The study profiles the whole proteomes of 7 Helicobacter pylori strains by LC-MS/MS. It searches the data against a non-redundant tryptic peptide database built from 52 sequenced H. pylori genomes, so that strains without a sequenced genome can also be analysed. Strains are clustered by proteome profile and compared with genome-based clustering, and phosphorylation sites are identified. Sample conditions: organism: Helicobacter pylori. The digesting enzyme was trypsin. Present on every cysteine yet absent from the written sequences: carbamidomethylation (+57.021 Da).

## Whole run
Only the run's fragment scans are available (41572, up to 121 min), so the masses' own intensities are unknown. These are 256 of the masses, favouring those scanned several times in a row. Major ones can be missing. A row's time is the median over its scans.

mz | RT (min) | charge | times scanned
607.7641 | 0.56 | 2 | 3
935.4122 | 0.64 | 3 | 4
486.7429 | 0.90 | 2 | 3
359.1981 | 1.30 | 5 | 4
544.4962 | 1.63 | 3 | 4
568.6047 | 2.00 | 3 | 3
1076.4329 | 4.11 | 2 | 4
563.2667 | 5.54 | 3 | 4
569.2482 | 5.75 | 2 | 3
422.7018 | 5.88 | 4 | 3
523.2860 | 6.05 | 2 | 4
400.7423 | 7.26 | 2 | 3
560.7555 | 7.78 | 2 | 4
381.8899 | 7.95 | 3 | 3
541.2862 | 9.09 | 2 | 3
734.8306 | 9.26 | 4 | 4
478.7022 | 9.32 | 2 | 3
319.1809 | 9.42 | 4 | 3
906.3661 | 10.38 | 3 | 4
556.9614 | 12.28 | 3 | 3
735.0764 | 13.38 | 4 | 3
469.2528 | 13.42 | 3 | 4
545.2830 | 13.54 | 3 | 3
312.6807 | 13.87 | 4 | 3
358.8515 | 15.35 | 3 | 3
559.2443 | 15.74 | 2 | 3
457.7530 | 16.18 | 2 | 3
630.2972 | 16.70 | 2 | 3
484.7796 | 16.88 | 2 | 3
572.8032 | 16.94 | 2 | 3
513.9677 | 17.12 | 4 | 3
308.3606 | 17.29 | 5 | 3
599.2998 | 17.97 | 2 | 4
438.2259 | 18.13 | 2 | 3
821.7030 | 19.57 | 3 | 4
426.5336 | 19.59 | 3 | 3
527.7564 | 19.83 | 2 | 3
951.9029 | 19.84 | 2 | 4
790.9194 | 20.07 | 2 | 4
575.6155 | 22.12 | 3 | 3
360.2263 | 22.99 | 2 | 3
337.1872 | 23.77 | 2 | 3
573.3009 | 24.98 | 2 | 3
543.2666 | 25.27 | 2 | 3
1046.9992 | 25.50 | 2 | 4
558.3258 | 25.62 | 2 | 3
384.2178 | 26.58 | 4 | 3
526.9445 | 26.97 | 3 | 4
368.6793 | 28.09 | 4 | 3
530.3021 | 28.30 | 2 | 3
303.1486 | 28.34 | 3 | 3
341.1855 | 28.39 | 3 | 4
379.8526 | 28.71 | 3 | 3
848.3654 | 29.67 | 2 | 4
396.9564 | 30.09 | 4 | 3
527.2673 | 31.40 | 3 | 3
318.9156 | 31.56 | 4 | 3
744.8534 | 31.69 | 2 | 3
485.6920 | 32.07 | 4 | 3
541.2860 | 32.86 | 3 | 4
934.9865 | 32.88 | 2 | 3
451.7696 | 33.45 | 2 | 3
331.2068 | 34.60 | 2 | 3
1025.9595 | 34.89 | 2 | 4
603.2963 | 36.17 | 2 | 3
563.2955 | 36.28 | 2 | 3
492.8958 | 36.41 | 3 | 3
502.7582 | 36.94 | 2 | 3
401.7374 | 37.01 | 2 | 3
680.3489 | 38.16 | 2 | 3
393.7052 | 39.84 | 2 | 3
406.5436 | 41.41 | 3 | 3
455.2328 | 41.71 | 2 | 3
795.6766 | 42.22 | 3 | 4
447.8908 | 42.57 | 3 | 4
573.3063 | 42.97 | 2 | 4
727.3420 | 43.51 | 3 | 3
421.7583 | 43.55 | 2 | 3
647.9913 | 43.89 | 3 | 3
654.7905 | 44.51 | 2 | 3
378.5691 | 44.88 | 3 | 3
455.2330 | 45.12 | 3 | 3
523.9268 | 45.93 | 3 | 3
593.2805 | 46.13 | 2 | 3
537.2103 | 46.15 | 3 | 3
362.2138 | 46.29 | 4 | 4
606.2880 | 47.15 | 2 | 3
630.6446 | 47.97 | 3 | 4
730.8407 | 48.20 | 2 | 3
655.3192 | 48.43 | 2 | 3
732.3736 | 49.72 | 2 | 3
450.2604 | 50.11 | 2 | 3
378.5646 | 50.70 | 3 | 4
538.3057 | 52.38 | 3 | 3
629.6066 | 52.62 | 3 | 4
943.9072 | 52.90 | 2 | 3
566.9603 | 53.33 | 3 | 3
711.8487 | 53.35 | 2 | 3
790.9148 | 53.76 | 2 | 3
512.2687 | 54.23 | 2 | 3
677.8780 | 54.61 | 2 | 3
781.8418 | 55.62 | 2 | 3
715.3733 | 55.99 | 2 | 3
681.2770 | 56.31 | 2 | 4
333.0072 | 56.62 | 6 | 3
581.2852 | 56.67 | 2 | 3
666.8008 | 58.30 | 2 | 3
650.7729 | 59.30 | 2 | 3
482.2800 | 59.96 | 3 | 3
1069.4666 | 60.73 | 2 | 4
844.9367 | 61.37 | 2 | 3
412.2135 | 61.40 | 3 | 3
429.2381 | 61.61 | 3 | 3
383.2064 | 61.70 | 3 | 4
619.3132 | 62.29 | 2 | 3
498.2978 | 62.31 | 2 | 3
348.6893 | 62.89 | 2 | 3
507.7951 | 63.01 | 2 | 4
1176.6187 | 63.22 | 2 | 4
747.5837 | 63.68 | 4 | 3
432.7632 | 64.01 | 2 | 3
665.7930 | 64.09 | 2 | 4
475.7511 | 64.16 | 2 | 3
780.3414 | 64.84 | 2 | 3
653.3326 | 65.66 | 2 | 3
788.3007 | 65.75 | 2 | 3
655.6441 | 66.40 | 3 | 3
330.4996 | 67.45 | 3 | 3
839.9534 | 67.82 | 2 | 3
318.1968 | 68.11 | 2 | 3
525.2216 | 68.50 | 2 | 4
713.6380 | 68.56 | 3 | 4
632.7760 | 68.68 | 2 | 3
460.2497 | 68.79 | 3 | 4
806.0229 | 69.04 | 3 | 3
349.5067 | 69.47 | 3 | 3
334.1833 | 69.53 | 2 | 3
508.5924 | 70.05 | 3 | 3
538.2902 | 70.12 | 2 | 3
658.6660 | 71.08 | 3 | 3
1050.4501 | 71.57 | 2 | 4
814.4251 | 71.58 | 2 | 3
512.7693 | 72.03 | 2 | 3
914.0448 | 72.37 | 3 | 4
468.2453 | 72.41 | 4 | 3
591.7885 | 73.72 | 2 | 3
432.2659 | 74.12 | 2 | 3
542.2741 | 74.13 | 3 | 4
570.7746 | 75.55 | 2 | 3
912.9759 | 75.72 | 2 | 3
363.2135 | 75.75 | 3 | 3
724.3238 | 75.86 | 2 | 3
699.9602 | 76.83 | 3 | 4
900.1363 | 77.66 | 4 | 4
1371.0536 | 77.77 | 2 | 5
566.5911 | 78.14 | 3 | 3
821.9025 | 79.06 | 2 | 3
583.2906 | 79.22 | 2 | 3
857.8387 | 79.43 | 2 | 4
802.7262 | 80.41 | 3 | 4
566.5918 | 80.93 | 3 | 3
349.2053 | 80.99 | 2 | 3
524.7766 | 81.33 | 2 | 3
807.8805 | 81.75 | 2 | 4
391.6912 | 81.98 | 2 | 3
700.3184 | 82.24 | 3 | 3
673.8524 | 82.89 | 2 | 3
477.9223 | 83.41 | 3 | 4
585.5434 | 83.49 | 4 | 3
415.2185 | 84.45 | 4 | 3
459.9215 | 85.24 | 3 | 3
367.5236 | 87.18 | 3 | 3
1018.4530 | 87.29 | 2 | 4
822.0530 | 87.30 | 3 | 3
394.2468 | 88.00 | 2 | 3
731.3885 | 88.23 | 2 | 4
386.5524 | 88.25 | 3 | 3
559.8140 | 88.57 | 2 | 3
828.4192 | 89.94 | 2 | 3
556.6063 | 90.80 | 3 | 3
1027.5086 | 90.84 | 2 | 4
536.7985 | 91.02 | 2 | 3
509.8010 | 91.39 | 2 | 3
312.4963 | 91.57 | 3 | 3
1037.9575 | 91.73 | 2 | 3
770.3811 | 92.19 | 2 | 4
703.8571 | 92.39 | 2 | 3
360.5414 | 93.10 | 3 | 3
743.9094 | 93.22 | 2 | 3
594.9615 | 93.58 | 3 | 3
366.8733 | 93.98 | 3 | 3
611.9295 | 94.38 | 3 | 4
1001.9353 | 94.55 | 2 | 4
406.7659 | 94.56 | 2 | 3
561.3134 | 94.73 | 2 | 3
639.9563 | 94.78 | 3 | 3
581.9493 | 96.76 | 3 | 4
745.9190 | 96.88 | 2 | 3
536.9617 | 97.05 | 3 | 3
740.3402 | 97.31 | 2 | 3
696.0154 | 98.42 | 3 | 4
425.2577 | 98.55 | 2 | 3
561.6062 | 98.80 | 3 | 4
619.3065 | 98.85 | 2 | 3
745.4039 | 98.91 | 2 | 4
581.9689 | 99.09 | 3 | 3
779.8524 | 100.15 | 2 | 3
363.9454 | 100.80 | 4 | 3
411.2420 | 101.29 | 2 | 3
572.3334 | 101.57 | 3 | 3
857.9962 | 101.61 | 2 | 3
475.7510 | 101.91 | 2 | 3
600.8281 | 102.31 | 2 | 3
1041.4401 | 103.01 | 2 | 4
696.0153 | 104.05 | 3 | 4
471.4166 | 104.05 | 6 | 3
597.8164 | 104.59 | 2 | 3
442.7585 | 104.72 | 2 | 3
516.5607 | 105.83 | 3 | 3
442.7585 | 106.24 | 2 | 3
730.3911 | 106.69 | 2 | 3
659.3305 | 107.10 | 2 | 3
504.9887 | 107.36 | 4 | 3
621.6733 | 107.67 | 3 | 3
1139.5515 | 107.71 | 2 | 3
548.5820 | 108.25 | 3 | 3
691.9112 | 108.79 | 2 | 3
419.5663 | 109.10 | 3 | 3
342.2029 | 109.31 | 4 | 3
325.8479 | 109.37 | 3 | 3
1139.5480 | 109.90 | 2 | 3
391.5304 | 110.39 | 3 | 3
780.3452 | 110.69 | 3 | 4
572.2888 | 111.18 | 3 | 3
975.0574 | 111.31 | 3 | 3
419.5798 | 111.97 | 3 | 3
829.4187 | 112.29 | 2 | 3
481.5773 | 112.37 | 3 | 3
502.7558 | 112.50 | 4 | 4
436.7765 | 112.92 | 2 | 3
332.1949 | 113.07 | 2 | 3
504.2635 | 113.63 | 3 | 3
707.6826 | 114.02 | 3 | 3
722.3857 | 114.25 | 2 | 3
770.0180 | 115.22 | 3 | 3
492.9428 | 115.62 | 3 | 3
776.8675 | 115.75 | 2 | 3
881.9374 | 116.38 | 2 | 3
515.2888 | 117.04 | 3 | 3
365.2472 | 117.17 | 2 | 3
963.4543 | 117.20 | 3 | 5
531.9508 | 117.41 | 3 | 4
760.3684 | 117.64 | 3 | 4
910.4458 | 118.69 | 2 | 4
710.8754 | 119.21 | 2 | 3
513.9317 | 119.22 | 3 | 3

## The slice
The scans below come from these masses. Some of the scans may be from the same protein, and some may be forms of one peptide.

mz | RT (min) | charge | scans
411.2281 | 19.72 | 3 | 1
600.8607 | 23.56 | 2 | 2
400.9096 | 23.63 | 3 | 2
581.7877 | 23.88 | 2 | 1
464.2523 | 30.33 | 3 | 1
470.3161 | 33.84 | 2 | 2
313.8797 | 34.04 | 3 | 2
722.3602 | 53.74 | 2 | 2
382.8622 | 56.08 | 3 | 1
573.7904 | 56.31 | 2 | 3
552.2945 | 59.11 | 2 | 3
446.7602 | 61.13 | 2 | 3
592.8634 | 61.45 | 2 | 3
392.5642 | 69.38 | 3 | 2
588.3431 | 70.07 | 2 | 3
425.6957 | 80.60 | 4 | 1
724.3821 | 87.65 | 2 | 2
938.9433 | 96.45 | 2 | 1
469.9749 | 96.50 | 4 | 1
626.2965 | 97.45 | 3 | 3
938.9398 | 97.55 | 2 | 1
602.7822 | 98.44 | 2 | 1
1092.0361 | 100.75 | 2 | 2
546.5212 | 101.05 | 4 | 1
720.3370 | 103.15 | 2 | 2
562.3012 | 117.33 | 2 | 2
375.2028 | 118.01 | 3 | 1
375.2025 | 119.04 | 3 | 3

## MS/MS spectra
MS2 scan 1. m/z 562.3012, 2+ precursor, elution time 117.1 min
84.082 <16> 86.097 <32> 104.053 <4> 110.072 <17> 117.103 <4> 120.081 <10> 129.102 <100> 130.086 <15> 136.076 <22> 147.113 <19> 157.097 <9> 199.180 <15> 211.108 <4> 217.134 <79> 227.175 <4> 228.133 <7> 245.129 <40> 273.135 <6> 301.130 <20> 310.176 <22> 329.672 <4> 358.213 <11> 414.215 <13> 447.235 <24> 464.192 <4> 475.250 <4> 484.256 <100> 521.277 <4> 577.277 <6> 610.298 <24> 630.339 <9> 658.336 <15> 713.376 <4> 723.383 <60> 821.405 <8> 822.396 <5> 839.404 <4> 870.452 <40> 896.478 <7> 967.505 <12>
Suggested sequence: GVPFLYHYK
Confidence in the match: high, 99%
Peak labels: imm. K-NH3 84.08 | imm. L/I 86.10 | imm. H 110.07 | imm. F 120.08 | a2 129.10 | y1-NH3 130.09 | imm. Y 136.08 | y1 147.11 | b2 157.10 | int. PF-CO 217.13 | int. PF 245.13 | int. YH-CO 273.14 | int. YH 301.13 | y2 310.18 | int. PFL 358.21 | int. LYH 414.22 | y3 447.24 | int. YHY 464.19 | y7++ 484.26 | int. PFLY 521.28 | int. LYHY 577.28 | y4 610.30 | int. PFLYH 658.34 | y5 723.38 | y6 870.45 | y7 967.51

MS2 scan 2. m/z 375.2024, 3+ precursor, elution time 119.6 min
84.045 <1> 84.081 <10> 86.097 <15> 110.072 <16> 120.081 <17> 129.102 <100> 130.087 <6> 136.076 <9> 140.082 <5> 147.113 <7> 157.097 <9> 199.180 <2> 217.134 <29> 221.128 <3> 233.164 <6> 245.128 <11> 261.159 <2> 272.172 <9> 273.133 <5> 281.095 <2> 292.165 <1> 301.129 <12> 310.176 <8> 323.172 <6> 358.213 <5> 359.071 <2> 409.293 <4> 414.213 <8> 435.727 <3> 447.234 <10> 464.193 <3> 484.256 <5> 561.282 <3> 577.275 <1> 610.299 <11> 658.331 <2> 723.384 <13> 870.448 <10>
The same neutral mass as scan 1, at another charge, but 2 min later. The peaks in common include scan 1's b2, y1, y2, y3, y4, y5, y6 and y7++.
Suggested sequence: GVPFLYHYK
Confidence in the match: high, 99%
Peak labels: imm. K-NH3 84.08 | imm. L/I 86.10 | imm. H 110.07 | imm. F 120.08 | a2 129.10 | y1-NH3 130.09 | imm. Y 136.08 | y1 147.11 | b2 157.10 | int. PF-CO 217.13 | int. FL-CO 233.16 | int. PF 245.13 | int. FL 261.16 | int. YH-CO 273.13 | y2-H2O 292.17 | int. YH 301.13 | y2 310.18 | y7+++ 323.17 | int. PFL 358.21 | int. LYH 414.21 | y6++ 435.73 | y3 447.23 | int. YHY 464.19 | y7++ 484.26 | int. FLYH 561.28 | int. LYHY 577.28 | y4 610.30 | int. PFLYH 658.33 | y5 723.38 | y6 870.45

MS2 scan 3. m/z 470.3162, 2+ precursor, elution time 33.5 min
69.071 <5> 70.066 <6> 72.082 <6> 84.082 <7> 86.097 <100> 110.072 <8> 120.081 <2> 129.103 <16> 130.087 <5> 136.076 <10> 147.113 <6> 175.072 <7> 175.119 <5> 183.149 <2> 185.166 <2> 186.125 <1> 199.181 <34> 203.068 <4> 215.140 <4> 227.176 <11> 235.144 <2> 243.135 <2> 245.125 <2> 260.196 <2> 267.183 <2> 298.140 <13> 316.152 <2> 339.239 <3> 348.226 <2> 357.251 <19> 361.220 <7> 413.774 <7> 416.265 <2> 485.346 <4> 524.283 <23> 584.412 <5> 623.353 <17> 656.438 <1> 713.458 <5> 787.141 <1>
Suggested sequence: ILEVKPLK
Confidence in the match: high, 99%
Peak labels: imm. P 70.07 | imm. V 72.08 | imm. K-NH3 84.08 | imm. L/I 86.10 | y1-H2O 129.10 | y1-NH3 130.09 | y1 147.11 | a2 199.18 | int. LE-CO 215.14 | b2 227.18 | int. LE 243.14 | y2 260.20 | y3-H2O 339.24 | y6-H2O++ 348.23 | y3 357.25 | y7++ 413.77 | y4 485.35 | y5 584.41 | y6 713.46
Probable co-eluting peptide: DSIVYVSR/2 at m/z 469.75, with y1 175.12 | b2 203.07 | b3 316.15 | y3 361.22 | y4 524.28 | y5 623.35

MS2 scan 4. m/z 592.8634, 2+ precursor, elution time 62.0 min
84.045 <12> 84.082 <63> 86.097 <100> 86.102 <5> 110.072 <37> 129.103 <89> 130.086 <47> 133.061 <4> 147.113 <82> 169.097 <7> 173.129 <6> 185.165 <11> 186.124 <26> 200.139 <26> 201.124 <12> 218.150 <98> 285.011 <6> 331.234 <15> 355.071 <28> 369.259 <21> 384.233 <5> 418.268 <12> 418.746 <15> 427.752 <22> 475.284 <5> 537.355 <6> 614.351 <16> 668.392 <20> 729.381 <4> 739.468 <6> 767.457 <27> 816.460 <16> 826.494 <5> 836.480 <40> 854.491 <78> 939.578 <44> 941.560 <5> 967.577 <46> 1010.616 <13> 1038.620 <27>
Suggested sequence: VLRPAMVSIAK
Confidence in the match: high, 99%
Peak labels: imm. K-NH3 84.08 | imm. L/I 86.10 | y1-H2O 129.10 | y1-NH3 130.09 | y1 147.11 | int. PA 169.10 | a2 185.17 | y2-H2O 200.14 | y2-NH3 201.12 | y2 218.15 | y3 331.23 | b3 369.26 | b7++ 384.23 | y4 418.27 | b8-H2O++ 418.75 | b8++ 427.75 | b9-H2O++ 475.28 | b5 537.36 | b6 668.39 | a7 739.47 | b7 767.46 | y8 816.46 | a8 826.49 | b8-H2O 836.48 | b8 854.49 | a9 939.58 | b9 967.58 | a10 1010.62 | b10 1038.62

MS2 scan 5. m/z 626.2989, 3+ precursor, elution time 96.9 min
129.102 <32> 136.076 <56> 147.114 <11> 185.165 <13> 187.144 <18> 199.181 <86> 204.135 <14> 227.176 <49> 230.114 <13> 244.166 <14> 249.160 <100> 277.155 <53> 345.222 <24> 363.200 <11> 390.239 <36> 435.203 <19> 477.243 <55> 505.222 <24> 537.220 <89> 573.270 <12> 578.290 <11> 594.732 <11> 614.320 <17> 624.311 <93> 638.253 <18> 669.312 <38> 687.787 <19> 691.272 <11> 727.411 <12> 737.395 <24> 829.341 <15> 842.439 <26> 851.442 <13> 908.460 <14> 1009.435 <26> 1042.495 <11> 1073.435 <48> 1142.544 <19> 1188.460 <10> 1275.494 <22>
Suggested sequence: ILYIVSDPM[+15.9949]CPHCQK
Confidence in the match: high, 99%
Peak labels: y1-H2O 129.10 | imm. Y 136.08 | y1 147.11 | a2 199.18 | b2 227.18 | int. LY-CO 249.16 | int. LY 277.16 | b3 390.24 | y3 435.20 | y8-CH4SO++ 505.22 | y8++ 537.22 | y9++ 594.73 | y10++ 638.25 | y5 669.31 | y11++ 687.79 | y6 829.34 | y8-CH4SO 1009.44 | y8 1073.44 | y9 1188.46 | y10 1275.49
Probable co-eluting peptide: KAQTQGLDEGNLFNSTR/3 at m/z 626.98, with y3 363.20 | y4 477.24 | y5 624.31 | b7 727.41 | y6 737.40 | b8 842.44 | y7 851.44 | y8 908.46 | b11 1142.54

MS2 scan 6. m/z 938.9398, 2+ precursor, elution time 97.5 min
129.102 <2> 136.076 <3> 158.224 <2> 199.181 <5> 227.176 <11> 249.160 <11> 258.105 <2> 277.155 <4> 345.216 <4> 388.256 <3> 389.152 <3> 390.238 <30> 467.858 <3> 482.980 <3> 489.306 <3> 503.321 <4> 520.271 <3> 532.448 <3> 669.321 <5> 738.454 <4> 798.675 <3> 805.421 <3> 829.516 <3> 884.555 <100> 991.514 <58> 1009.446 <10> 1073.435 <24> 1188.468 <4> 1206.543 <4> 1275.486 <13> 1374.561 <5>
Same neutral mass as scan 5, in a different charge state. Shared peaks include scan 5's b2, b3, y5, y8, y9 and y10.
Suggested sequence: ILYIVSDPM[+15.9949]CPHCQK
Confidence in the match: high, 99%
Peak labels: y1-H2O 129.10 | imm. Y 136.08 | a2 199.18 | b2 227.18 | b3 390.24 | int. LYIV 489.31 | b4 503.32 | y5 669.32 | y8 1073.44 | y9 1188.47 | y10 1275.49 | y11 1374.56

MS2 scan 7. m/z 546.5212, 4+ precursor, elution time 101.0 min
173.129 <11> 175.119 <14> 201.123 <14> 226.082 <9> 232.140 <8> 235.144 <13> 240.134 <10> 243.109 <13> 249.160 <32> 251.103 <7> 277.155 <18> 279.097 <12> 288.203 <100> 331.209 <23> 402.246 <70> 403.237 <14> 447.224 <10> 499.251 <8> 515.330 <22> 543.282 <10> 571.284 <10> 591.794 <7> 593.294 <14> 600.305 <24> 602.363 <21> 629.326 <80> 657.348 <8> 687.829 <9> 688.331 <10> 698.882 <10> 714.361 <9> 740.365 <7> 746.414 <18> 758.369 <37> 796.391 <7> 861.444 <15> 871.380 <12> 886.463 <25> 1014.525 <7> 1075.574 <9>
Suggested sequence: IYSTQYDINAQKEPEDLR
Confidence in the match: high, 99%
Peak labels: y1 175.12 | a2 249.16 | int. YS 251.10 | b2 277.16 | int. YD 279.10 | y2 288.20 | b4-H2O 447.22 | y8-NH3++ 499.25 | y9++ 543.28 | y10-NH3++ 591.79 | b5 593.29 | y10++ 600.31 | y5 629.33 | y12++ 714.36 | y6-H2O 740.37 | y6 758.37 | b7 871.38 | y7 886.46 | y8 1014.53

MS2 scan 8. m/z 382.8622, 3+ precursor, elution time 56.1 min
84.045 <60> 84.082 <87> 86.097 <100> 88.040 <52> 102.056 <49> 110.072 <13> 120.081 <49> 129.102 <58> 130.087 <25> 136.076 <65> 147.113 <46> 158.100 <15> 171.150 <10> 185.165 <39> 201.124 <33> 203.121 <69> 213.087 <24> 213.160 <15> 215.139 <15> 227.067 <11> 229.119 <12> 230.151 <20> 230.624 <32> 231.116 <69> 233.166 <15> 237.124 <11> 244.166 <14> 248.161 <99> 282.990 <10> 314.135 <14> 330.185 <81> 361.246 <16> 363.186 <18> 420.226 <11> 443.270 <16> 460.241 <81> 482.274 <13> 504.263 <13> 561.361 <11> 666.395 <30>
Suggested sequence: MVVIEDPDTK
Confidence in the match: high, 99%
Peak labels: imm. E-H2O 84.05 | imm. K-NH3 84.08 | imm. L/I 86.10 | imm. D 88.04 | imm. E 102.06 | y1-H2O 129.10 | y1-NH3 130.09 | y1 147.11 | int. VI-CO 185.17 | a2 203.12 | int. DP 213.09 | int. VI 213.16 | y2-H2O 230.15 | y4++ 230.62 | b2 231.12 | y2 248.16 | int. PDT 314.14 | b3 330.19 | y3 363.19 | b4 443.27 | y4 460.24

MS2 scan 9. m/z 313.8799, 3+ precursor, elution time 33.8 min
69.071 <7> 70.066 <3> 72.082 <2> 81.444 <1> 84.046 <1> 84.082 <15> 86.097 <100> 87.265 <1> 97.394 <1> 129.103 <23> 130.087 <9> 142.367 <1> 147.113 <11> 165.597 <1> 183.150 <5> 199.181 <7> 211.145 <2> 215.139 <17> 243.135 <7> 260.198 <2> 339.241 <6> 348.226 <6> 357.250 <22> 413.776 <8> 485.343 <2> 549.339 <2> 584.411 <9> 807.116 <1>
The same neutral mass as scan 3, at another charge and at about the same time. The peaks in common include scan 3's y1, y2, y3, y4, y5 and y7++.
Suggested sequence: ILEVKPLK
Confidence in the match: high, 98%
Peak labels: imm. P 70.07 | imm. V 72.08 | imm. E-H2O 84.05 | imm. K-NH3 84.08 | imm. L/I 86.10 | y1-H2O 129.10 | y1-NH3 130.09 | y1 147.11 | int. PL-CO 183.15 | a2 199.18 | int. PL 211.15 | int. LE-CO 215.14 | int. LE 243.14 | y2 260.20 | y3-H2O 339.24 | y6-H2O++ 348.23 | y3 357.25 | y7++ 413.78 | y4 485.34 | y5 584.41

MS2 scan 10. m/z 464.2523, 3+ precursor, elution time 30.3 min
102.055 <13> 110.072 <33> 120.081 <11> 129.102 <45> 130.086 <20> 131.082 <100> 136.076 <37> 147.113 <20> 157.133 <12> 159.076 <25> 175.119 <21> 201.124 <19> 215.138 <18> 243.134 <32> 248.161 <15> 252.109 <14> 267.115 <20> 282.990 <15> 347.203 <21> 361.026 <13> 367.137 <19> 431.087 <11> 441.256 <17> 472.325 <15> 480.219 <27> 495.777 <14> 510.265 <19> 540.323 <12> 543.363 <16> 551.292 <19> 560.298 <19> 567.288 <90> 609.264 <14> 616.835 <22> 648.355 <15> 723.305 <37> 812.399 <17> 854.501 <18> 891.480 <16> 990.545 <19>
Suggested sequence: SAIEVDKESALTK
Confidence in the match: low, 55%
Could also be: SALEVDKESALTK [low, 40%]
Peak labels, taking the likeliest candidate: imm. E 102.06 | y1-H2O 129.10 | y1-NH3 130.09 | a2 131.08 | y1 147.11 | b2 159.08 | y2 248.16 | y9++ 495.78 | y10-H2O++ 551.29 | y10++ 560.30 | y11++ 616.84 | y6 648.36 | y8 891.48 | y9 990.55
Probable co-eluting peptide: HNDLENVGYTAR/3 at m/z 463.56, with y1 175.12 | b2 252.11 | y3 347.20 | b3 367.14 | b4 480.22 | y4 510.27 | y5 567.29 | b5 609.26 | b6 723.31

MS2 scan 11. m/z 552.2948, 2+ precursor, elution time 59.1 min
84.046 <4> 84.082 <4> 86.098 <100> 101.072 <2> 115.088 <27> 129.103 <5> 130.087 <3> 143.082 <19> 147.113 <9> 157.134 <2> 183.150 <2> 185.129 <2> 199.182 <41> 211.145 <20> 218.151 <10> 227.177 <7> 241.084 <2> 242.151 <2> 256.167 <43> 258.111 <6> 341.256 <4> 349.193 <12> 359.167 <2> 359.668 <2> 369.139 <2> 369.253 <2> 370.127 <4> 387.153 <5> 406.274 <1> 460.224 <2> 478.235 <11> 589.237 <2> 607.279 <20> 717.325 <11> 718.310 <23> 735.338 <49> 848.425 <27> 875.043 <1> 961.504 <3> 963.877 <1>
Suggested sequence: AALIQEEMAK
Confidence in the match: high, 99%
Peak labels: imm. E-H2O 84.05 | imm. K-NH3 84.08 | imm. L/I 86.10 | imm. Q 101.07 | a2 115.09 | y1-H2O 129.10 | y1-NH3 130.09 | b2 143.08 | y1 147.11 | int. AL-CO 157.13 | int. AL 185.13 | int. LI-CO 199.18 | y2 218.15 | int. LI 227.18 | int. IQ 242.15 | b3 256.17 | int. QE 258.11 | a4 341.26 | y3 349.19 | y6-H2O++ 359.17 | b4 369.25 | int. QEE 387.15 | y4-H2O 460.22 | y4 478.24 | y5 607.28 | y6-H2O 717.33 | y6-NH3 718.31 | y6 735.34 | y7 848.43 | y8 961.50

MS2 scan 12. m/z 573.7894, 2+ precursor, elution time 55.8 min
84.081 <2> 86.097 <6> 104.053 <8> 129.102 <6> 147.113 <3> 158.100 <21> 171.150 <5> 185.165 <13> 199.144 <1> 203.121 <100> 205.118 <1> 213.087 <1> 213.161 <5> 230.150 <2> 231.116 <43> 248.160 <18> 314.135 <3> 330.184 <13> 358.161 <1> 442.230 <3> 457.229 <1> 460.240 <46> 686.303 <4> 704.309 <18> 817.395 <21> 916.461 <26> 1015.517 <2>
Same neutral mass as scan 8, in a different charge state and at about the same time. Shared peaks include that scan's b2, b3, y1, y2 and y4.
Suggested sequence: MVVIEDPDTK
Confidence in the match: high, 99%
Peak labels: imm. K-NH3 84.08 | imm. L/I 86.10 | imm. M 104.05 | y1-H2O 129.10 | y1 147.11 | int. VV-CO 171.15 | int. VI-CO 185.17 | int. VV 199.14 | a2 203.12 | int. DP 213.09 | int. VI 213.16 | y2-H2O 230.15 | b2 231.12 | y2 248.16 | int. PDT 314.14 | b3 330.18 | int. IED 358.16 | y4-H2O 442.23 | int. VIED 457.23 | y4 460.24 | y6-H2O 686.30 | y6 704.31 | y7 817.40 | y8 916.46

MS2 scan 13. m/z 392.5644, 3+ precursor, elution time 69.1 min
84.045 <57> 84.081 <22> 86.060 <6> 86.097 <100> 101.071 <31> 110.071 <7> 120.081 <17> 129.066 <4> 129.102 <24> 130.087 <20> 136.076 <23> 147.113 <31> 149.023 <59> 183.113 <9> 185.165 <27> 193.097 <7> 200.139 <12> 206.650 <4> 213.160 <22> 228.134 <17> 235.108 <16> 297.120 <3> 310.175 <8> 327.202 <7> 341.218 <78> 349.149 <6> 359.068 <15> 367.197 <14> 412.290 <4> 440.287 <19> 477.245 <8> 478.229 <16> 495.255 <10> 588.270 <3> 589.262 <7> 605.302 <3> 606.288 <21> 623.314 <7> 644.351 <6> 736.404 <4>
Suggested sequence: IVQVLQQGYK
Confidence in the match: high, 99%
Peak labels: imm. Q-NH3 84.05 | imm. K-NH3 84.08 | imm. L/I 86.10 | imm. Q 101.07 | y1-H2O 129.10 | y1-NH3 130.09 | imm. Y 136.08 | y1 147.11 | a2 185.17 | int. VQ-CO 200.14 | b2 213.16 | int. VQ 228.13 | y2 310.18 | int. VQV 327.20 | b3 341.22 | int. QGY 349.15 | y3 367.20 | a4 412.29 | b4 440.29 | y4-H2O 477.25 | y4-NH3 478.23 | y4 495.26 | y5-NH3 606.29 | y5 623.31 | y6 736.40

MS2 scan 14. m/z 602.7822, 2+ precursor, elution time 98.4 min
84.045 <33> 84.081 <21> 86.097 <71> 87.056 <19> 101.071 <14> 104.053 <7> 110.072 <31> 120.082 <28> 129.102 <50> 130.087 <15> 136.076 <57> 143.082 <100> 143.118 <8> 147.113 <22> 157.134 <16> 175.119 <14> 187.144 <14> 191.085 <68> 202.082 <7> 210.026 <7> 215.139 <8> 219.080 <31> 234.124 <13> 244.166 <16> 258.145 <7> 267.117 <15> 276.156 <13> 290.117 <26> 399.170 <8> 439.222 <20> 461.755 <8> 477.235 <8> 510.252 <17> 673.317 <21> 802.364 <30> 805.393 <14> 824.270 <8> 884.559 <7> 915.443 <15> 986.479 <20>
Suggested sequence: SMALEYAYEK
Confidence in the match: high, 99%
Peak labels: imm. E-H2O 84.05 | imm. K-NH3 84.08 | imm. L/I 86.10 | imm. M 104.05 | y1-H2O 129.10 | y1-NH3 130.09 | imm. Y 136.08 | y1 147.11 | a2 191.09 | b2 219.08 | y2-H2O 258.15 | y2 276.16 | b3 290.12 | y3 439.22 | int. ALEY 477.24 | y4 510.25 | y5 673.32 | y6 802.36 | y7 915.44 | y8 986.48

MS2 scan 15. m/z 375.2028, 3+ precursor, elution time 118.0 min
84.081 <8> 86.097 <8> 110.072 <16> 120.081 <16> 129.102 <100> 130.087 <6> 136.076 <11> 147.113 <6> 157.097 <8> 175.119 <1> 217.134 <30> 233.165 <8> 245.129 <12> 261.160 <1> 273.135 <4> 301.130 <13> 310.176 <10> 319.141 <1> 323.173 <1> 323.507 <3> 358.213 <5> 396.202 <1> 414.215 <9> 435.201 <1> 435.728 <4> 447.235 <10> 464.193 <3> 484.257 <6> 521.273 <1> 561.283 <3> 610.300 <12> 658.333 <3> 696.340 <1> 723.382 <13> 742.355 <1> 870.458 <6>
Same precursor as scan 2, but 2 min earlier. Shared peaks include that scan's y2, y3, y4, y5, y6, y6++, y7++ and y7+++.
Suggested sequence: GVPFLYHYK
Confidence in the match: high, 99%
Peak labels: imm. K-NH3 84.08 | imm. L/I 86.10 | imm. H 110.07 | imm. F 120.08 | a2 129.10 | y1-NH3 130.09 | imm. Y 136.08 | y1 147.11 | b2 157.10 | int. PF-CO 217.13 | int. FL-CO 233.17 | int. PF 245.13 | int. FL 261.16 | int. YH-CO 273.14 | int. YH 301.13 | y2 310.18 | y7+++ 323.17 | int. PFL 358.21 | int. LYH 414.22 | y6++ 435.73 | y3 447.24 | int. YHY 464.19 | y7++ 484.26 | int. PFLY 521.27 | int. FLYH 561.28 | y4 610.30 | int. PFLYH 658.33 | y5 723.38 | y6 870.46

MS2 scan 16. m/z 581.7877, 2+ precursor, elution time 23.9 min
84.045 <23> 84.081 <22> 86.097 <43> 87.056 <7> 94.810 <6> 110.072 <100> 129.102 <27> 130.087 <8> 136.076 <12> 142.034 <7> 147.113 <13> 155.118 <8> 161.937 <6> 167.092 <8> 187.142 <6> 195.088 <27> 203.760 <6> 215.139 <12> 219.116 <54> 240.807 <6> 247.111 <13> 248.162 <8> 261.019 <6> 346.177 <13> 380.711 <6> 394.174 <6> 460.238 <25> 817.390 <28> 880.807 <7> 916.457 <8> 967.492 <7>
Relative to scan 8, the neutral mass is about 16.00 Da heavier. The peaks in common include that scan's y1, y2 and y4. Moved by the same mass: scan 8's b2 to 247.11, b3 to 346.18.
Suggested sequence: M[+15.9949]VVIEDPDTK
Confidence in the match: high, 99%
Peak labels: imm. E-H2O 84.05 | imm. K-NH3 84.08 | imm. L/I 86.10 | y1-H2O 129.10 | y1-NH3 130.09 | y1 147.11 | a2 219.12 | b2 247.11 | y2 248.16 | b3 346.18 | y4 460.24 | y7 817.39 | y8 916.46

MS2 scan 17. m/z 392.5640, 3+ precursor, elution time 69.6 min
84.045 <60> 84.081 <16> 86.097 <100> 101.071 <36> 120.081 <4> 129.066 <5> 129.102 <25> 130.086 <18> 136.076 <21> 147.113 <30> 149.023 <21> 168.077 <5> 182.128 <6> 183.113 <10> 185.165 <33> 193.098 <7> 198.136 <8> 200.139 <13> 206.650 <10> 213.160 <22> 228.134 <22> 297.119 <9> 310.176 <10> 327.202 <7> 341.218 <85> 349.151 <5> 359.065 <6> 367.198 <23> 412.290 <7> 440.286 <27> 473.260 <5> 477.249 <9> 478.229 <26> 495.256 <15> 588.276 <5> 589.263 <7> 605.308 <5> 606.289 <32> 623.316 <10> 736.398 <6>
Same precursor as scan 13. Shared peaks include scan 13's b3, b4, y1, y2, y3, y4, y5 and y6.
Suggested sequence: IVQVLQQGYK
Confidence in the match: high, 99%
Peak labels: imm. Q-NH3 84.05 | imm. K-NH3 84.08 | imm. L/I 86.10 | imm. Q 101.07 | y1-H2O 129.10 | y1-NH3 130.09 | imm. Y 136.08 | y1 147.11 | a2 185.17 | int. VQ-CO 200.14 | b2 213.16 | int. VQ 228.13 | y2 310.18 | int. VQV 327.20 | b3 341.22 | int. QGY 349.15 | y3 367.20 | a4 412.29 | b4 440.29 | y4-H2O 477.25 | y4-NH3 478.23 | y4 495.26 | y5-NH3 606.29 | y5 623.32 | y6 736.40

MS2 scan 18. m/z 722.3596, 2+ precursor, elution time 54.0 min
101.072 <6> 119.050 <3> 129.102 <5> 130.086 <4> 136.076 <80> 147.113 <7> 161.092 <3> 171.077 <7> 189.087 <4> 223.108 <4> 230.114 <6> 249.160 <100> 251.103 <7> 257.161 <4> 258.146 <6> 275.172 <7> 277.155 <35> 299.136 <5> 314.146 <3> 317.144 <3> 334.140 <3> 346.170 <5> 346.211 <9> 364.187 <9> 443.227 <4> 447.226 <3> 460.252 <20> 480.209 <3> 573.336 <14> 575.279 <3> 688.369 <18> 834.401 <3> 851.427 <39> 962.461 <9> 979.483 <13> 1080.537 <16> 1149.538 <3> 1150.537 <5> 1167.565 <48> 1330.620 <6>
Relative to scan 7, this peptide measures about 739.35 Da lighter. Recurring here: that scan's b2. Moved by the same mass: scan 7's y7 to 147.11 (y1 here), y8 to 275.17 (y2 here).
Suggested sequence: IYSTQYDINAQK
Confidence in the match: high, 99%
Peak labels: imm. Q 101.07 | y1-H2O 129.10 | y1-NH3 130.09 | imm. Y 136.08 | y1 147.11 | int. ST-CO 161.09 | int. ST-H2O 171.08 | int. ST 189.09 | int. YS-CO 223.11 | int. TQ 230.11 | a2 249.16 | int. YS 251.10 | y2-H2O 257.16 | y2-NH3 258.15 | y2 275.17 | b2 277.16 | int. STQ-H2O 299.14 | int. NAQ 314.15 | int. STQ 317.14 | y3 346.21 | b3 364.19 | y4-NH3 443.23 | b4-H2O 447.23 | y4 460.25 | int. YSTQ 480.21 | y5 573.34 | b5-H2O 575.28 | y6 688.37 | y7-NH3 834.40 | y7 851.43 | y8-NH3 962.46 | y8 979.48 | y9 1080.54 | y10-NH3 1150.54 | y10 1167.57 | y11 1330.62

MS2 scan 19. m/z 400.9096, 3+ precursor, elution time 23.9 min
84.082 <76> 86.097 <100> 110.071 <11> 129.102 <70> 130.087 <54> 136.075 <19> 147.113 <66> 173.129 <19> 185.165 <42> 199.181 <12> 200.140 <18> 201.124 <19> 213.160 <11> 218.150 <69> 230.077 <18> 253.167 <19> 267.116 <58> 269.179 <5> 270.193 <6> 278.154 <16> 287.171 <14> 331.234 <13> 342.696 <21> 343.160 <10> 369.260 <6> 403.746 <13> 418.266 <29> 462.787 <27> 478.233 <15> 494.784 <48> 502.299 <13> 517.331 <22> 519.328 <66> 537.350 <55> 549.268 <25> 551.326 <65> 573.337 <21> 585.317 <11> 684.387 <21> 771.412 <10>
Compared with scan 4, the neutral mass is about 15.99 Da heavier. The peaks in common include that scan's b3, b5, y1, y2, y3 and y4. Moved by the same mass: scan 4's b6 to 684.39.
Suggested sequence: VLRPAM[+15.9949]VSIAK
Confidence in the match: high, 99%
Peak labels: imm. K-NH3 84.08 | imm. L/I 86.10 | y1-H2O 129.10 | y1-NH3 130.09 | y1 147.11 | a2 185.17 | y2-H2O 200.14 | y2-NH3 201.12 | b2 213.16 | y2 218.15 | b5++ 269.18 | int. LR 270.19 | y3 331.23 | b6++ 342.70 | b3 369.26 | y4 418.27 | y9-CH4SO++ 462.79 | y9++ 494.78 | y5 517.33 | y10-CH4SO++ 519.33 | b5 537.35 | y10++ 551.33 | b6 684.39

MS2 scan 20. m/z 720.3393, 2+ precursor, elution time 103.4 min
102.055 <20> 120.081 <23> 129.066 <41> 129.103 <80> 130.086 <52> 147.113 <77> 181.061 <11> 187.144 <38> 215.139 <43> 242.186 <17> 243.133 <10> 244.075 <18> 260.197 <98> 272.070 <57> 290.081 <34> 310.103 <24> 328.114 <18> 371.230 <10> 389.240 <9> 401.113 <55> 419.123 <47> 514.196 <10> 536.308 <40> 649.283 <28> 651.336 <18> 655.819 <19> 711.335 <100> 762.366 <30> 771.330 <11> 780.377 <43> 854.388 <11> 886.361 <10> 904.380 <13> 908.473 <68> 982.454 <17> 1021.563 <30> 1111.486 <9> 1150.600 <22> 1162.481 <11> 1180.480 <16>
Suggested sequence: ECEIKEDFELK
Confidence in the match: high, 99%
Peak labels: a1 102.06 | imm. F 120.08 | y1-H2O 129.10 | y1-NH3 130.09 | y1 147.11 | int. EI-CO 215.14 | y2-H2O 242.19 | int. EI 243.13 | y2 260.20 | b2-H2O 272.07 | b2 290.08 | y3-H2O 371.23 | y3 389.24 | b3-H2O 401.11 | b3 419.12 | b4-H2O 514.20 | y4 536.31 | y5 651.34 | y10++ 655.82 | precursor-H2O++ 711.34 | y6-H2O 762.37 | b6-H2O 771.33 | y6 780.38 | b7-H2O 886.36 | b7 904.38 | y7 908.47 | y8 1021.56 | y9 1150.60 | b9-H2O 1162.48 | b9 1180.48

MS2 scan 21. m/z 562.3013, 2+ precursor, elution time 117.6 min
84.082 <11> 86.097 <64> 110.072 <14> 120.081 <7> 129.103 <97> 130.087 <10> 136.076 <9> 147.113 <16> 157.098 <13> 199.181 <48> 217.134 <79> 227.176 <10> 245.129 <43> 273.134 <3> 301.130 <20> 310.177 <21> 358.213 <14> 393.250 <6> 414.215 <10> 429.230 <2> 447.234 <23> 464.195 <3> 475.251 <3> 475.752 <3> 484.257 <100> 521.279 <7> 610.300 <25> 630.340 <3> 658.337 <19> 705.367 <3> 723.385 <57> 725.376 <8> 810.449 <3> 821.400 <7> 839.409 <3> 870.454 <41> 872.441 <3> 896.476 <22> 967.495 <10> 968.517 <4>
The same precursor as scan 1. Recurring here: scan 1's b2, y1, y2, y3, y4, y5, y6 and y7++.
Suggested sequence: GVPFLYHYK
Confidence in the match: high, 99%
Peak labels: imm. K-NH3 84.08 | imm. L/I 86.10 | imm. H 110.07 | imm. F 120.08 | a2 129.10 | y1-NH3 130.09 | imm. Y 136.08 | y1 147.11 | b2 157.10 | int. PF-CO 217.13 | int. PF 245.13 | int. YH-CO 273.13 | int. YH 301.13 | y2 310.18 | int. PFL 358.21 | int. LYH 414.22 | y3 447.23 | int. YHY 464.20 | y7++ 484.26 | int. PFLY 521.28 | y4 610.30 | int. PFLYH 658.34 | y5 723.39 | int. PFLYHY 821.40 | y6 870.45

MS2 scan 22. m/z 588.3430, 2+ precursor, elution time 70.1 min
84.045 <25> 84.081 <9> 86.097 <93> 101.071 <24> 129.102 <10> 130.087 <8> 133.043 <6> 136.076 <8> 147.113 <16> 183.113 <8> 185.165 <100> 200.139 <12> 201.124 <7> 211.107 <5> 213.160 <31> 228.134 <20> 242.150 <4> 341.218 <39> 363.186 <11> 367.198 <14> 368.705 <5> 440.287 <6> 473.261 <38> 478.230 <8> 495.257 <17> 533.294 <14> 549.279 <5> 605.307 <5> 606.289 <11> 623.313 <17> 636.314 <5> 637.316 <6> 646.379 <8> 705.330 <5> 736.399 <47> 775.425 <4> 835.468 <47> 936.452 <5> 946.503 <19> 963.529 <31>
The same neutral mass as scan 13, at another charge. Shared peaks include scan 13's b2, b3, b4, y1, y3, y4, y5 and y6.
Suggested sequence: IVQVLQQGYK
Confidence in the match: high, 99%
Peak labels: imm. Q-NH3 84.05 | imm. K-NH3 84.08 | imm. L/I 86.10 | imm. Q 101.07 | y1-H2O 129.10 | y1-NH3 130.09 | imm. Y 136.08 | y1 147.11 | a2 185.17 | int. VQ-CO 200.14 | b2 213.16 | int. VQ 228.13 | int. LQ 242.15 | b3 341.22 | y3 367.20 | y6++ 368.71 | b4 440.29 | y4-NH3 478.23 | y4 495.26 | y5-NH3 606.29 | y5 623.31 | y6 736.40 | y7 835.47 | y8-NH3 946.50 | y8 963.53
Probable co-eluting peptide: RGFSTSSTCEIGLSEK/3 at m/z 586.95, with y3 363.19 | y5 533.29 | b5 549.28 | b6 636.31 | y6 646.38 | y7 775.43

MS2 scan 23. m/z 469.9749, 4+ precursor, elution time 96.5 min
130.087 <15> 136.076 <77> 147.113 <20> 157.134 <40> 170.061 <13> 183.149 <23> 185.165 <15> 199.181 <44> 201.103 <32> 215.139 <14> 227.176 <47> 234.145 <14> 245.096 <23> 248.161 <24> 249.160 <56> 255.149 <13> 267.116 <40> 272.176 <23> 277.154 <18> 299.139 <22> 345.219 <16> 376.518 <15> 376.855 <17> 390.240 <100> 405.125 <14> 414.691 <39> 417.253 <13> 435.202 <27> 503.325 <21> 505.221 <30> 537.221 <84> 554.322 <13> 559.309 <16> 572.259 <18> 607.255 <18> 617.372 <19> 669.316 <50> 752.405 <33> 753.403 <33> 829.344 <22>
Same neutral mass as scan 5, in a different charge state and at about the same time. Shared peaks include that scan's b2, b3, y1, y3, y5, y6 and y8++.
Suggested sequence: ILYIVSDPM[+15.9949]CPHCQK
Confidence in the match: high, 99%
Peak labels: y1-NH3 130.09 | imm. Y 136.08 | y1 147.11 | a2 199.18 | b2 227.18 | int. PM[+15.9949] 245.10 | int. LY-CO 249.16 | int. LY 277.15 | b3 390.24 | int. PM[+15.9949]C 405.13 | y3 435.20 | b4 503.33 | y8-CH4SO++ 505.22 | y8++ 537.22 | y4 572.26 | y5 669.32 | y6 829.34

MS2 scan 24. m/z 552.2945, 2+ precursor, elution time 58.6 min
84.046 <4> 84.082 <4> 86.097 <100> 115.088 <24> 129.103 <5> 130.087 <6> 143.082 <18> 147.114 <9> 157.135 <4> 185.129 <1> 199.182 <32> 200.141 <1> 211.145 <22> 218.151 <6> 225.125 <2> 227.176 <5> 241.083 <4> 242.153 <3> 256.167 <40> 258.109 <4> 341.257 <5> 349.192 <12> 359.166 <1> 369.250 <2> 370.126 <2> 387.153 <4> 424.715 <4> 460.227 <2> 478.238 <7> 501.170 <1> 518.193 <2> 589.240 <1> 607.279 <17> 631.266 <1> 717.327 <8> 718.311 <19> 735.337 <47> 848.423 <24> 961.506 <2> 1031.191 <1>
The same precursor as scan 11. The peaks in common include that scan's y1, y2, y3, y4, y5, y6, y7 and y8.
Suggested sequence: AALIQEEMAK
Confidence in the match: high, 99%
Peak labels: imm. E-H2O 84.05 | imm. K-NH3 84.08 | imm. L/I 86.10 | a2 115.09 | y1-H2O 129.10 | y1-NH3 130.09 | b2 143.08 | y1 147.11 | int. AL-CO 157.14 | int. AL 185.13 | int. LI-CO 199.18 | y2-H2O 200.14 | y2 218.15 | int. LI 227.18 | int. IQ 242.15 | b3 256.17 | int. QE 258.11 | a4 341.26 | y3 349.19 | y6-H2O++ 359.17 | b4 369.25 | int. QEE 387.15 | y7++ 424.72 | y4-H2O 460.23 | y4 478.24 | int. QEEM 518.19 | y5 607.28 | y6-H2O 717.33 | y6-NH3 718.31 | y6 735.34 | y7 848.42 | y8 961.51

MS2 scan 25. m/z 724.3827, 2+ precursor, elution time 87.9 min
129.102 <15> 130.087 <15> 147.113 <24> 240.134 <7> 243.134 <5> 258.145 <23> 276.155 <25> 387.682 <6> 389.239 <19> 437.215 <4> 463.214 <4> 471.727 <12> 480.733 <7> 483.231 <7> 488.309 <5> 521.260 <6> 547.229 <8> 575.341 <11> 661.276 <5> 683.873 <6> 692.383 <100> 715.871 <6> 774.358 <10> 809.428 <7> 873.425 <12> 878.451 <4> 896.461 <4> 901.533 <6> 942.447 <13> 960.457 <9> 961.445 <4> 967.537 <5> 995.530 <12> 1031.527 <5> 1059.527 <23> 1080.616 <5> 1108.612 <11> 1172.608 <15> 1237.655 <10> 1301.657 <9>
Suggested sequence: RM[+15.9949]QDNLVSVIEK
Confidence in the match: high, 99%
Peak labels: y1-H2O 129.10 | y1-NH3 130.09 | y1 147.11 | int. IE 243.13 | y2-H2O 258.15 | y2 276.16 | b6++ 387.68 | y3 389.24 | b7++ 437.22 | b8-H2O++ 471.73 | b8++ 480.73 | b4-CH4SO 483.23 | y4 488.31 | b9-H2O++ 521.26 | b4 547.23 | y5 575.34 | b5 661.28 | precursor-CH4SO++ 692.38 | precursor-NH3++ 715.87 | b6 774.36 | b7-CH4SO 809.43 | b7 873.43 | b8-CH4SO 896.46 | y8 901.53 | b8-H2O 942.45 | b8 960.46 | b9-CH4SO 995.53 | a9 1031.53 | b9 1059.53 | b10-CH4SO 1108.61 | b10 1172.61 | b11-CH4SO 1237.66 | b11 1301.66

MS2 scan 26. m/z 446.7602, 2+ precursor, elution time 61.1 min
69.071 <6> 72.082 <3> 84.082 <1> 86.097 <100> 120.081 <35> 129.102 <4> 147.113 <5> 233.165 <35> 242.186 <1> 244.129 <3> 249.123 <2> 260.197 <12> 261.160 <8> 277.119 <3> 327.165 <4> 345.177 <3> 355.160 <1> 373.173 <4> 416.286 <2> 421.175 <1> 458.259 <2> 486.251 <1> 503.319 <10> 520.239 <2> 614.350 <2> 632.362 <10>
Suggested sequence: IFESGVIK
Confidence in the match: high, 99%
Peak labels: imm. V 72.08 | imm. K-NH3 84.08 | imm. L/I 86.10 | imm. F 120.08 | y1-H2O 129.10 | y1 147.11 | a2 233.17 | y2-H2O 242.19 | int. SGV 244.13 | int. FE-CO 249.12 | y2 260.20 | b2 261.16 | int. FE 277.12 | int. ESGV 373.17 | y4 416.29 | int. FESG 421.18 | y5 503.32 | y6-H2O 614.35 | y6 632.36

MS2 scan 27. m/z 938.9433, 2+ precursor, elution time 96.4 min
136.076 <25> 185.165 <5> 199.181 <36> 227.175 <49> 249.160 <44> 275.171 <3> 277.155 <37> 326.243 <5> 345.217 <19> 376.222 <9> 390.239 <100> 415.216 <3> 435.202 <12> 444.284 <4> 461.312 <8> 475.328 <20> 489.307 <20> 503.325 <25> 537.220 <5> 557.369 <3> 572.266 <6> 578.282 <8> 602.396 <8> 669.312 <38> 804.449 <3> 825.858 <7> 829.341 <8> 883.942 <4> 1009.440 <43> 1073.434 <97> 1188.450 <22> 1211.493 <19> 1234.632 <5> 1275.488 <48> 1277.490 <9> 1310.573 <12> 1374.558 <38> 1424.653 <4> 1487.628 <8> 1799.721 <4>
Same neutral mass as scan 23, at another charge and at about the same time. The peaks in common include that scan's b2, b3, b4, y3, y4, y5, y6 and y8++.
Suggested sequence: ILYIVSDPM[+15.9949]CPHCQK
Confidence in the match: high, 99%
Peak labels: imm. Y 136.08 | a2 199.18 | b2 227.18 | int. LY-CO 249.16 | y2 275.17 | int. LY 277.16 | int. YIV 376.22 | b3 390.24 | int. IVSD 415.22 | y3 435.20 | a4 475.33 | int. LYIV 489.31 | b4 503.33 | y8++ 537.22 | y4 572.27 | b5 602.40 | y5 669.31 | b7 804.45 | y13++ 825.86 | y6 829.34 | y8-CH4SO 1009.44 | y8 1073.43 | y9 1188.45 | y10-CH4SO 1211.49 | y10 1275.49 | y11 1374.56

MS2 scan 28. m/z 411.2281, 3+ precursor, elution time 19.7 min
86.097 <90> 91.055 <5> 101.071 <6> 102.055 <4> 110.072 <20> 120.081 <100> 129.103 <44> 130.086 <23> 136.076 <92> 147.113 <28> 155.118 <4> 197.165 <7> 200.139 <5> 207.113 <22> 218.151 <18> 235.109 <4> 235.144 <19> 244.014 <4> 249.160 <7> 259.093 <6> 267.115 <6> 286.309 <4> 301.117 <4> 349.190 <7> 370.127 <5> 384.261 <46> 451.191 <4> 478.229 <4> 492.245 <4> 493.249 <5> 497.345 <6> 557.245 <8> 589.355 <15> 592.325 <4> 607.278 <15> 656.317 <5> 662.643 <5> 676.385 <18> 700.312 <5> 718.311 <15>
Against scan 11, the neutral mass is about 128.09 Da heavier. Shared peaks include scan 11's y1, y2, y3, y4 and y5. Moved by the same mass: that scan's b3 to 384.26 (b4 here), b4 to 497.35 (b5 here).
Suggested sequence: KAALIQEEMAK
Confidence in the match: high, 99%
Peak labels: imm. L/I 86.10 | imm. Q 101.07 | imm. E 102.06 | y1-H2O 129.10 | y1-NH3 130.09 | y1 147.11 | b2 200.14 | y2 218.15 | y3 349.19 | b4 384.26 | y4 478.23 | b5 497.35 | y5 607.28 | y6-NH3 718.31

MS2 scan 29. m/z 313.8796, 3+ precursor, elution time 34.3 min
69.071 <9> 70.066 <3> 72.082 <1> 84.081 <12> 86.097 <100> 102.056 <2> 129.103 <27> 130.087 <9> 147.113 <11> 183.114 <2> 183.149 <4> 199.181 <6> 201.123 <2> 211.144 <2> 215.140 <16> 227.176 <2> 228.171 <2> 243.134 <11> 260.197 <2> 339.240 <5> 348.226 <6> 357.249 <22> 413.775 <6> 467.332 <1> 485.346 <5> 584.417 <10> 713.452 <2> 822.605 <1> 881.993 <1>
The same neutral mass as scan 3, at another charge. Recurring here: that scan's b2, y1, y2, y3, y4, y5, y6 and y7++.
Suggested sequence: ILEVKPLK
Confidence in the match: high, 99%
Peak labels: imm. P 70.07 | imm. V 72.08 | imm. K-NH3 84.08 | imm. L/I 86.10 | imm. E 102.06 | y1-H2O 129.10 | y1-NH3 130.09 | y1 147.11 | int. PL-CO 183.15 | a2 199.18 | int. PL 211.14 | int. LE-CO 215.14 | b2 227.18 | int. VK 228.17 | int. LE 243.13 | y2 260.20 | y3-H2O 339.24 | y6-H2O++ 348.23 | y3 357.25 | y7++ 413.78 | y4-H2O 467.33 | y4 485.35 | y5 584.42 | y6 713.45

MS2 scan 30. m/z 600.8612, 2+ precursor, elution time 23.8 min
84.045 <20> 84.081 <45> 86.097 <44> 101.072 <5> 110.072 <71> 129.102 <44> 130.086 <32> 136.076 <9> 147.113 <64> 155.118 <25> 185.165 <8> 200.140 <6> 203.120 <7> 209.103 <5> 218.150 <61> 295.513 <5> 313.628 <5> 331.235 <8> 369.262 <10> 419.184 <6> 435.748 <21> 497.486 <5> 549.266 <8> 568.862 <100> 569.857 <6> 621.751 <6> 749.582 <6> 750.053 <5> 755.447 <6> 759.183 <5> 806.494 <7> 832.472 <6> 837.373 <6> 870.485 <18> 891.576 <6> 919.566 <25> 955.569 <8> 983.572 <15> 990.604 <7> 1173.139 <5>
The same neutral mass as scan 19, at another charge and at about the same time. The peaks in common include that scan's b3, y1, y2 and y3.
Suggested sequence: VLRPAM[+15.9949]VSIAK
Confidence in the match: fairly high, 90%
Peak labels: imm. K-NH3 84.08 | imm. L/I 86.10 | y1-H2O 129.10 | y1-NH3 130.09 | y1 147.11 | a2 185.17 | y2-H2O 200.14 | y2 218.15 | y3 331.24 | b3 369.26 | b8++ 435.75 | precursor-CH4SO++ 568.86 | b8-CH4SO 806.49 | b8 870.49 | b9 983.57

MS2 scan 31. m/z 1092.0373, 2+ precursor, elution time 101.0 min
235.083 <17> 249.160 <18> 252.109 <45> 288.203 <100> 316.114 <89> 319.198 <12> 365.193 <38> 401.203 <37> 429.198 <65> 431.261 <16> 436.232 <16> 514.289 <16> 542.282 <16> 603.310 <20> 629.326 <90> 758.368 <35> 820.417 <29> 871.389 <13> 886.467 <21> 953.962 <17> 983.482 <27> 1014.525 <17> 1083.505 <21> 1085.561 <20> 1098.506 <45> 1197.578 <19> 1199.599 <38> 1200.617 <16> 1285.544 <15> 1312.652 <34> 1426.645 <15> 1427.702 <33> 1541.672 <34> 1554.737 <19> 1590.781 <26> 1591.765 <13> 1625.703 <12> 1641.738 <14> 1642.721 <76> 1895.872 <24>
Same neutral mass as scan 7, in a different charge state and at about the same time. Recurring here: scan 7's b7, y2, y5, y6, y7 and y8.
Suggested sequence: IYSTQYDINAQKEPEDLR
Confidence in the match: high, 99%
Peak labels: a2 249.16 | y2 288.20 | y5 629.33 | y6 758.37 | b7 871.39 | y7 886.47 | y16++ 953.96 | y8 1014.53 | y9 1085.56 | b9 1098.51 | y10 1199.60 | y12 1427.70 | b13 1554.74 | y13 1590.78 | b16 1895.87
Probable co-eluting peptide: AEDLITNNDVDYSTNQATAK/2 at m/z 1092.01, with b3 316.11 | y3 319.20 | b4 429.20 | b5 542.28 | y8 820.42 | y9 983.48 | y11 1197.58 | y13 1426.65 | y15 1641.74

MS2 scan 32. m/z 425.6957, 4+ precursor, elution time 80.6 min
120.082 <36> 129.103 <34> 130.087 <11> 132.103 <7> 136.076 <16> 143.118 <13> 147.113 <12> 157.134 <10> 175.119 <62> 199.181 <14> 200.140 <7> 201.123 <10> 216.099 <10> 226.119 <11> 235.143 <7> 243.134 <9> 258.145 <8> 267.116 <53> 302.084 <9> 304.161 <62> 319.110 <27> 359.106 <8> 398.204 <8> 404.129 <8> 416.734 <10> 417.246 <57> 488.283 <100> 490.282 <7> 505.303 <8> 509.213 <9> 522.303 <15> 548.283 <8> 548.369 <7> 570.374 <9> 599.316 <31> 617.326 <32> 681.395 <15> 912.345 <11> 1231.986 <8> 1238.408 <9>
Suggested sequence: not identified

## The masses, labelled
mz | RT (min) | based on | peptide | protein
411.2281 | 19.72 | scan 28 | KAALIQEEMAK | Disulfide isomerase (A0A2T6TDQ8)
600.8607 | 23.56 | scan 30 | VLRPAM[+15.9949]VSIAK | grpE
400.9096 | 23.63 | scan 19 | VLRPAM[+15.9949]VSIAK | grpE
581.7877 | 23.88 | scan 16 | M[+15.9949]VVIEDPDTK | Disulfide isomerase (A0A2T6TDQ8)
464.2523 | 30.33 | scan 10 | SAIEVDKESALTK (I or L uncertain) | grpE
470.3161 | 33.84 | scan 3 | ILEVKPLK | Disulfide isomerase (A0A2T6TDQ8)
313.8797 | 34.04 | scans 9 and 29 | ILEVKPLK | Disulfide isomerase (A0A2T6TDQ8)
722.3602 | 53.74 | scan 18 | IYSTQYDINAQK | Disulfide isomerase (A0A2T6TDQ8)
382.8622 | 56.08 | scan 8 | MVVIEDPDTK | Disulfide isomerase (A0A2T6TDQ8)
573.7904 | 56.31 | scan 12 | MVVIEDPDTK | Disulfide isomerase (A0A2T6TDQ8)
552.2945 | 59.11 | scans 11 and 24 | AALIQEEMAK | Disulfide isomerase (A0A2T6TDQ8)
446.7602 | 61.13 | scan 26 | IFESGVIK | Disulfide isomerase (A0A2T6TDQ8)
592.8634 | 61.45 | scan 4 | VLRPAMVSIAK | grpE
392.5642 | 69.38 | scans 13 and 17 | IVQVLQQGYK | grpE
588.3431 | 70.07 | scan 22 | IVQVLQQGYK | grpE
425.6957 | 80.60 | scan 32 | unassigned | -
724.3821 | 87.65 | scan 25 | RM[+15.9949]QDNLVSVIEK | Disulfide isomerase (A0A2T6TDQ8)
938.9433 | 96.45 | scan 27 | ILYIVSDPM[+15.9949]CPHCQK | Disulfide isomerase (A0A2T6TDQ8)
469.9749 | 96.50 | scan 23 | ILYIVSDPM[+15.9949]CPHCQK | Disulfide isomerase (A0A2T6TDQ8)
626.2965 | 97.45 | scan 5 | ILYIVSDPM[+15.9949]CPHCQK | Disulfide isomerase (A0A2T6TDQ8)
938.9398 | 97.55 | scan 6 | ILYIVSDPM[+15.9949]CPHCQK | Disulfide isomerase (A0A2T6TDQ8)
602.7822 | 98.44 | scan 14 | SMALEYAYEK | grpE
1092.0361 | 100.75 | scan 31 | IYSTQYDINAQKEPEDLR | Disulfide isomerase (A0A2T6TDQ8)
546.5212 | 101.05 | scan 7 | IYSTQYDINAQKEPEDLR | Disulfide isomerase (A0A2T6TDQ8)
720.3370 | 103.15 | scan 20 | ECEIKEDFELK | grpE
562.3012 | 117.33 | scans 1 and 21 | GVPFLYHYK | Disulfide isomerase (A0A2T6TDQ8)
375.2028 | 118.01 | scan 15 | GVPFLYHYK | Disulfide isomerase (A0A2T6TDQ8)
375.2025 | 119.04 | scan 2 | GVPFLYHYK | Disulfide isomerase (A0A2T6TDQ8)

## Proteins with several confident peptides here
- Scans 1, 2, 3, 5, 6, 7, 8, 9, 11, 12, 15, 16, 18, 21, 23, 24, 25, 26, 27, 28, 29 and 31: 10 peptides of Disulfide isomerase (DD776_01610, A0A2T6TDQ8). These scans cover residues 30-41, 49-56, 63-72, 150-164, 193-203, 221-238 and 248-264 of its 265 residues.
- Scans 4, 10, 13, 14, 17, 19, 20, 22 and 30: 5 peptides of Protein GrpE (grpE, A0AAE7DTC8). These scans cover residues 41-51, 78-87, 105-117, 165-174 and 179-189 of its 191 residues.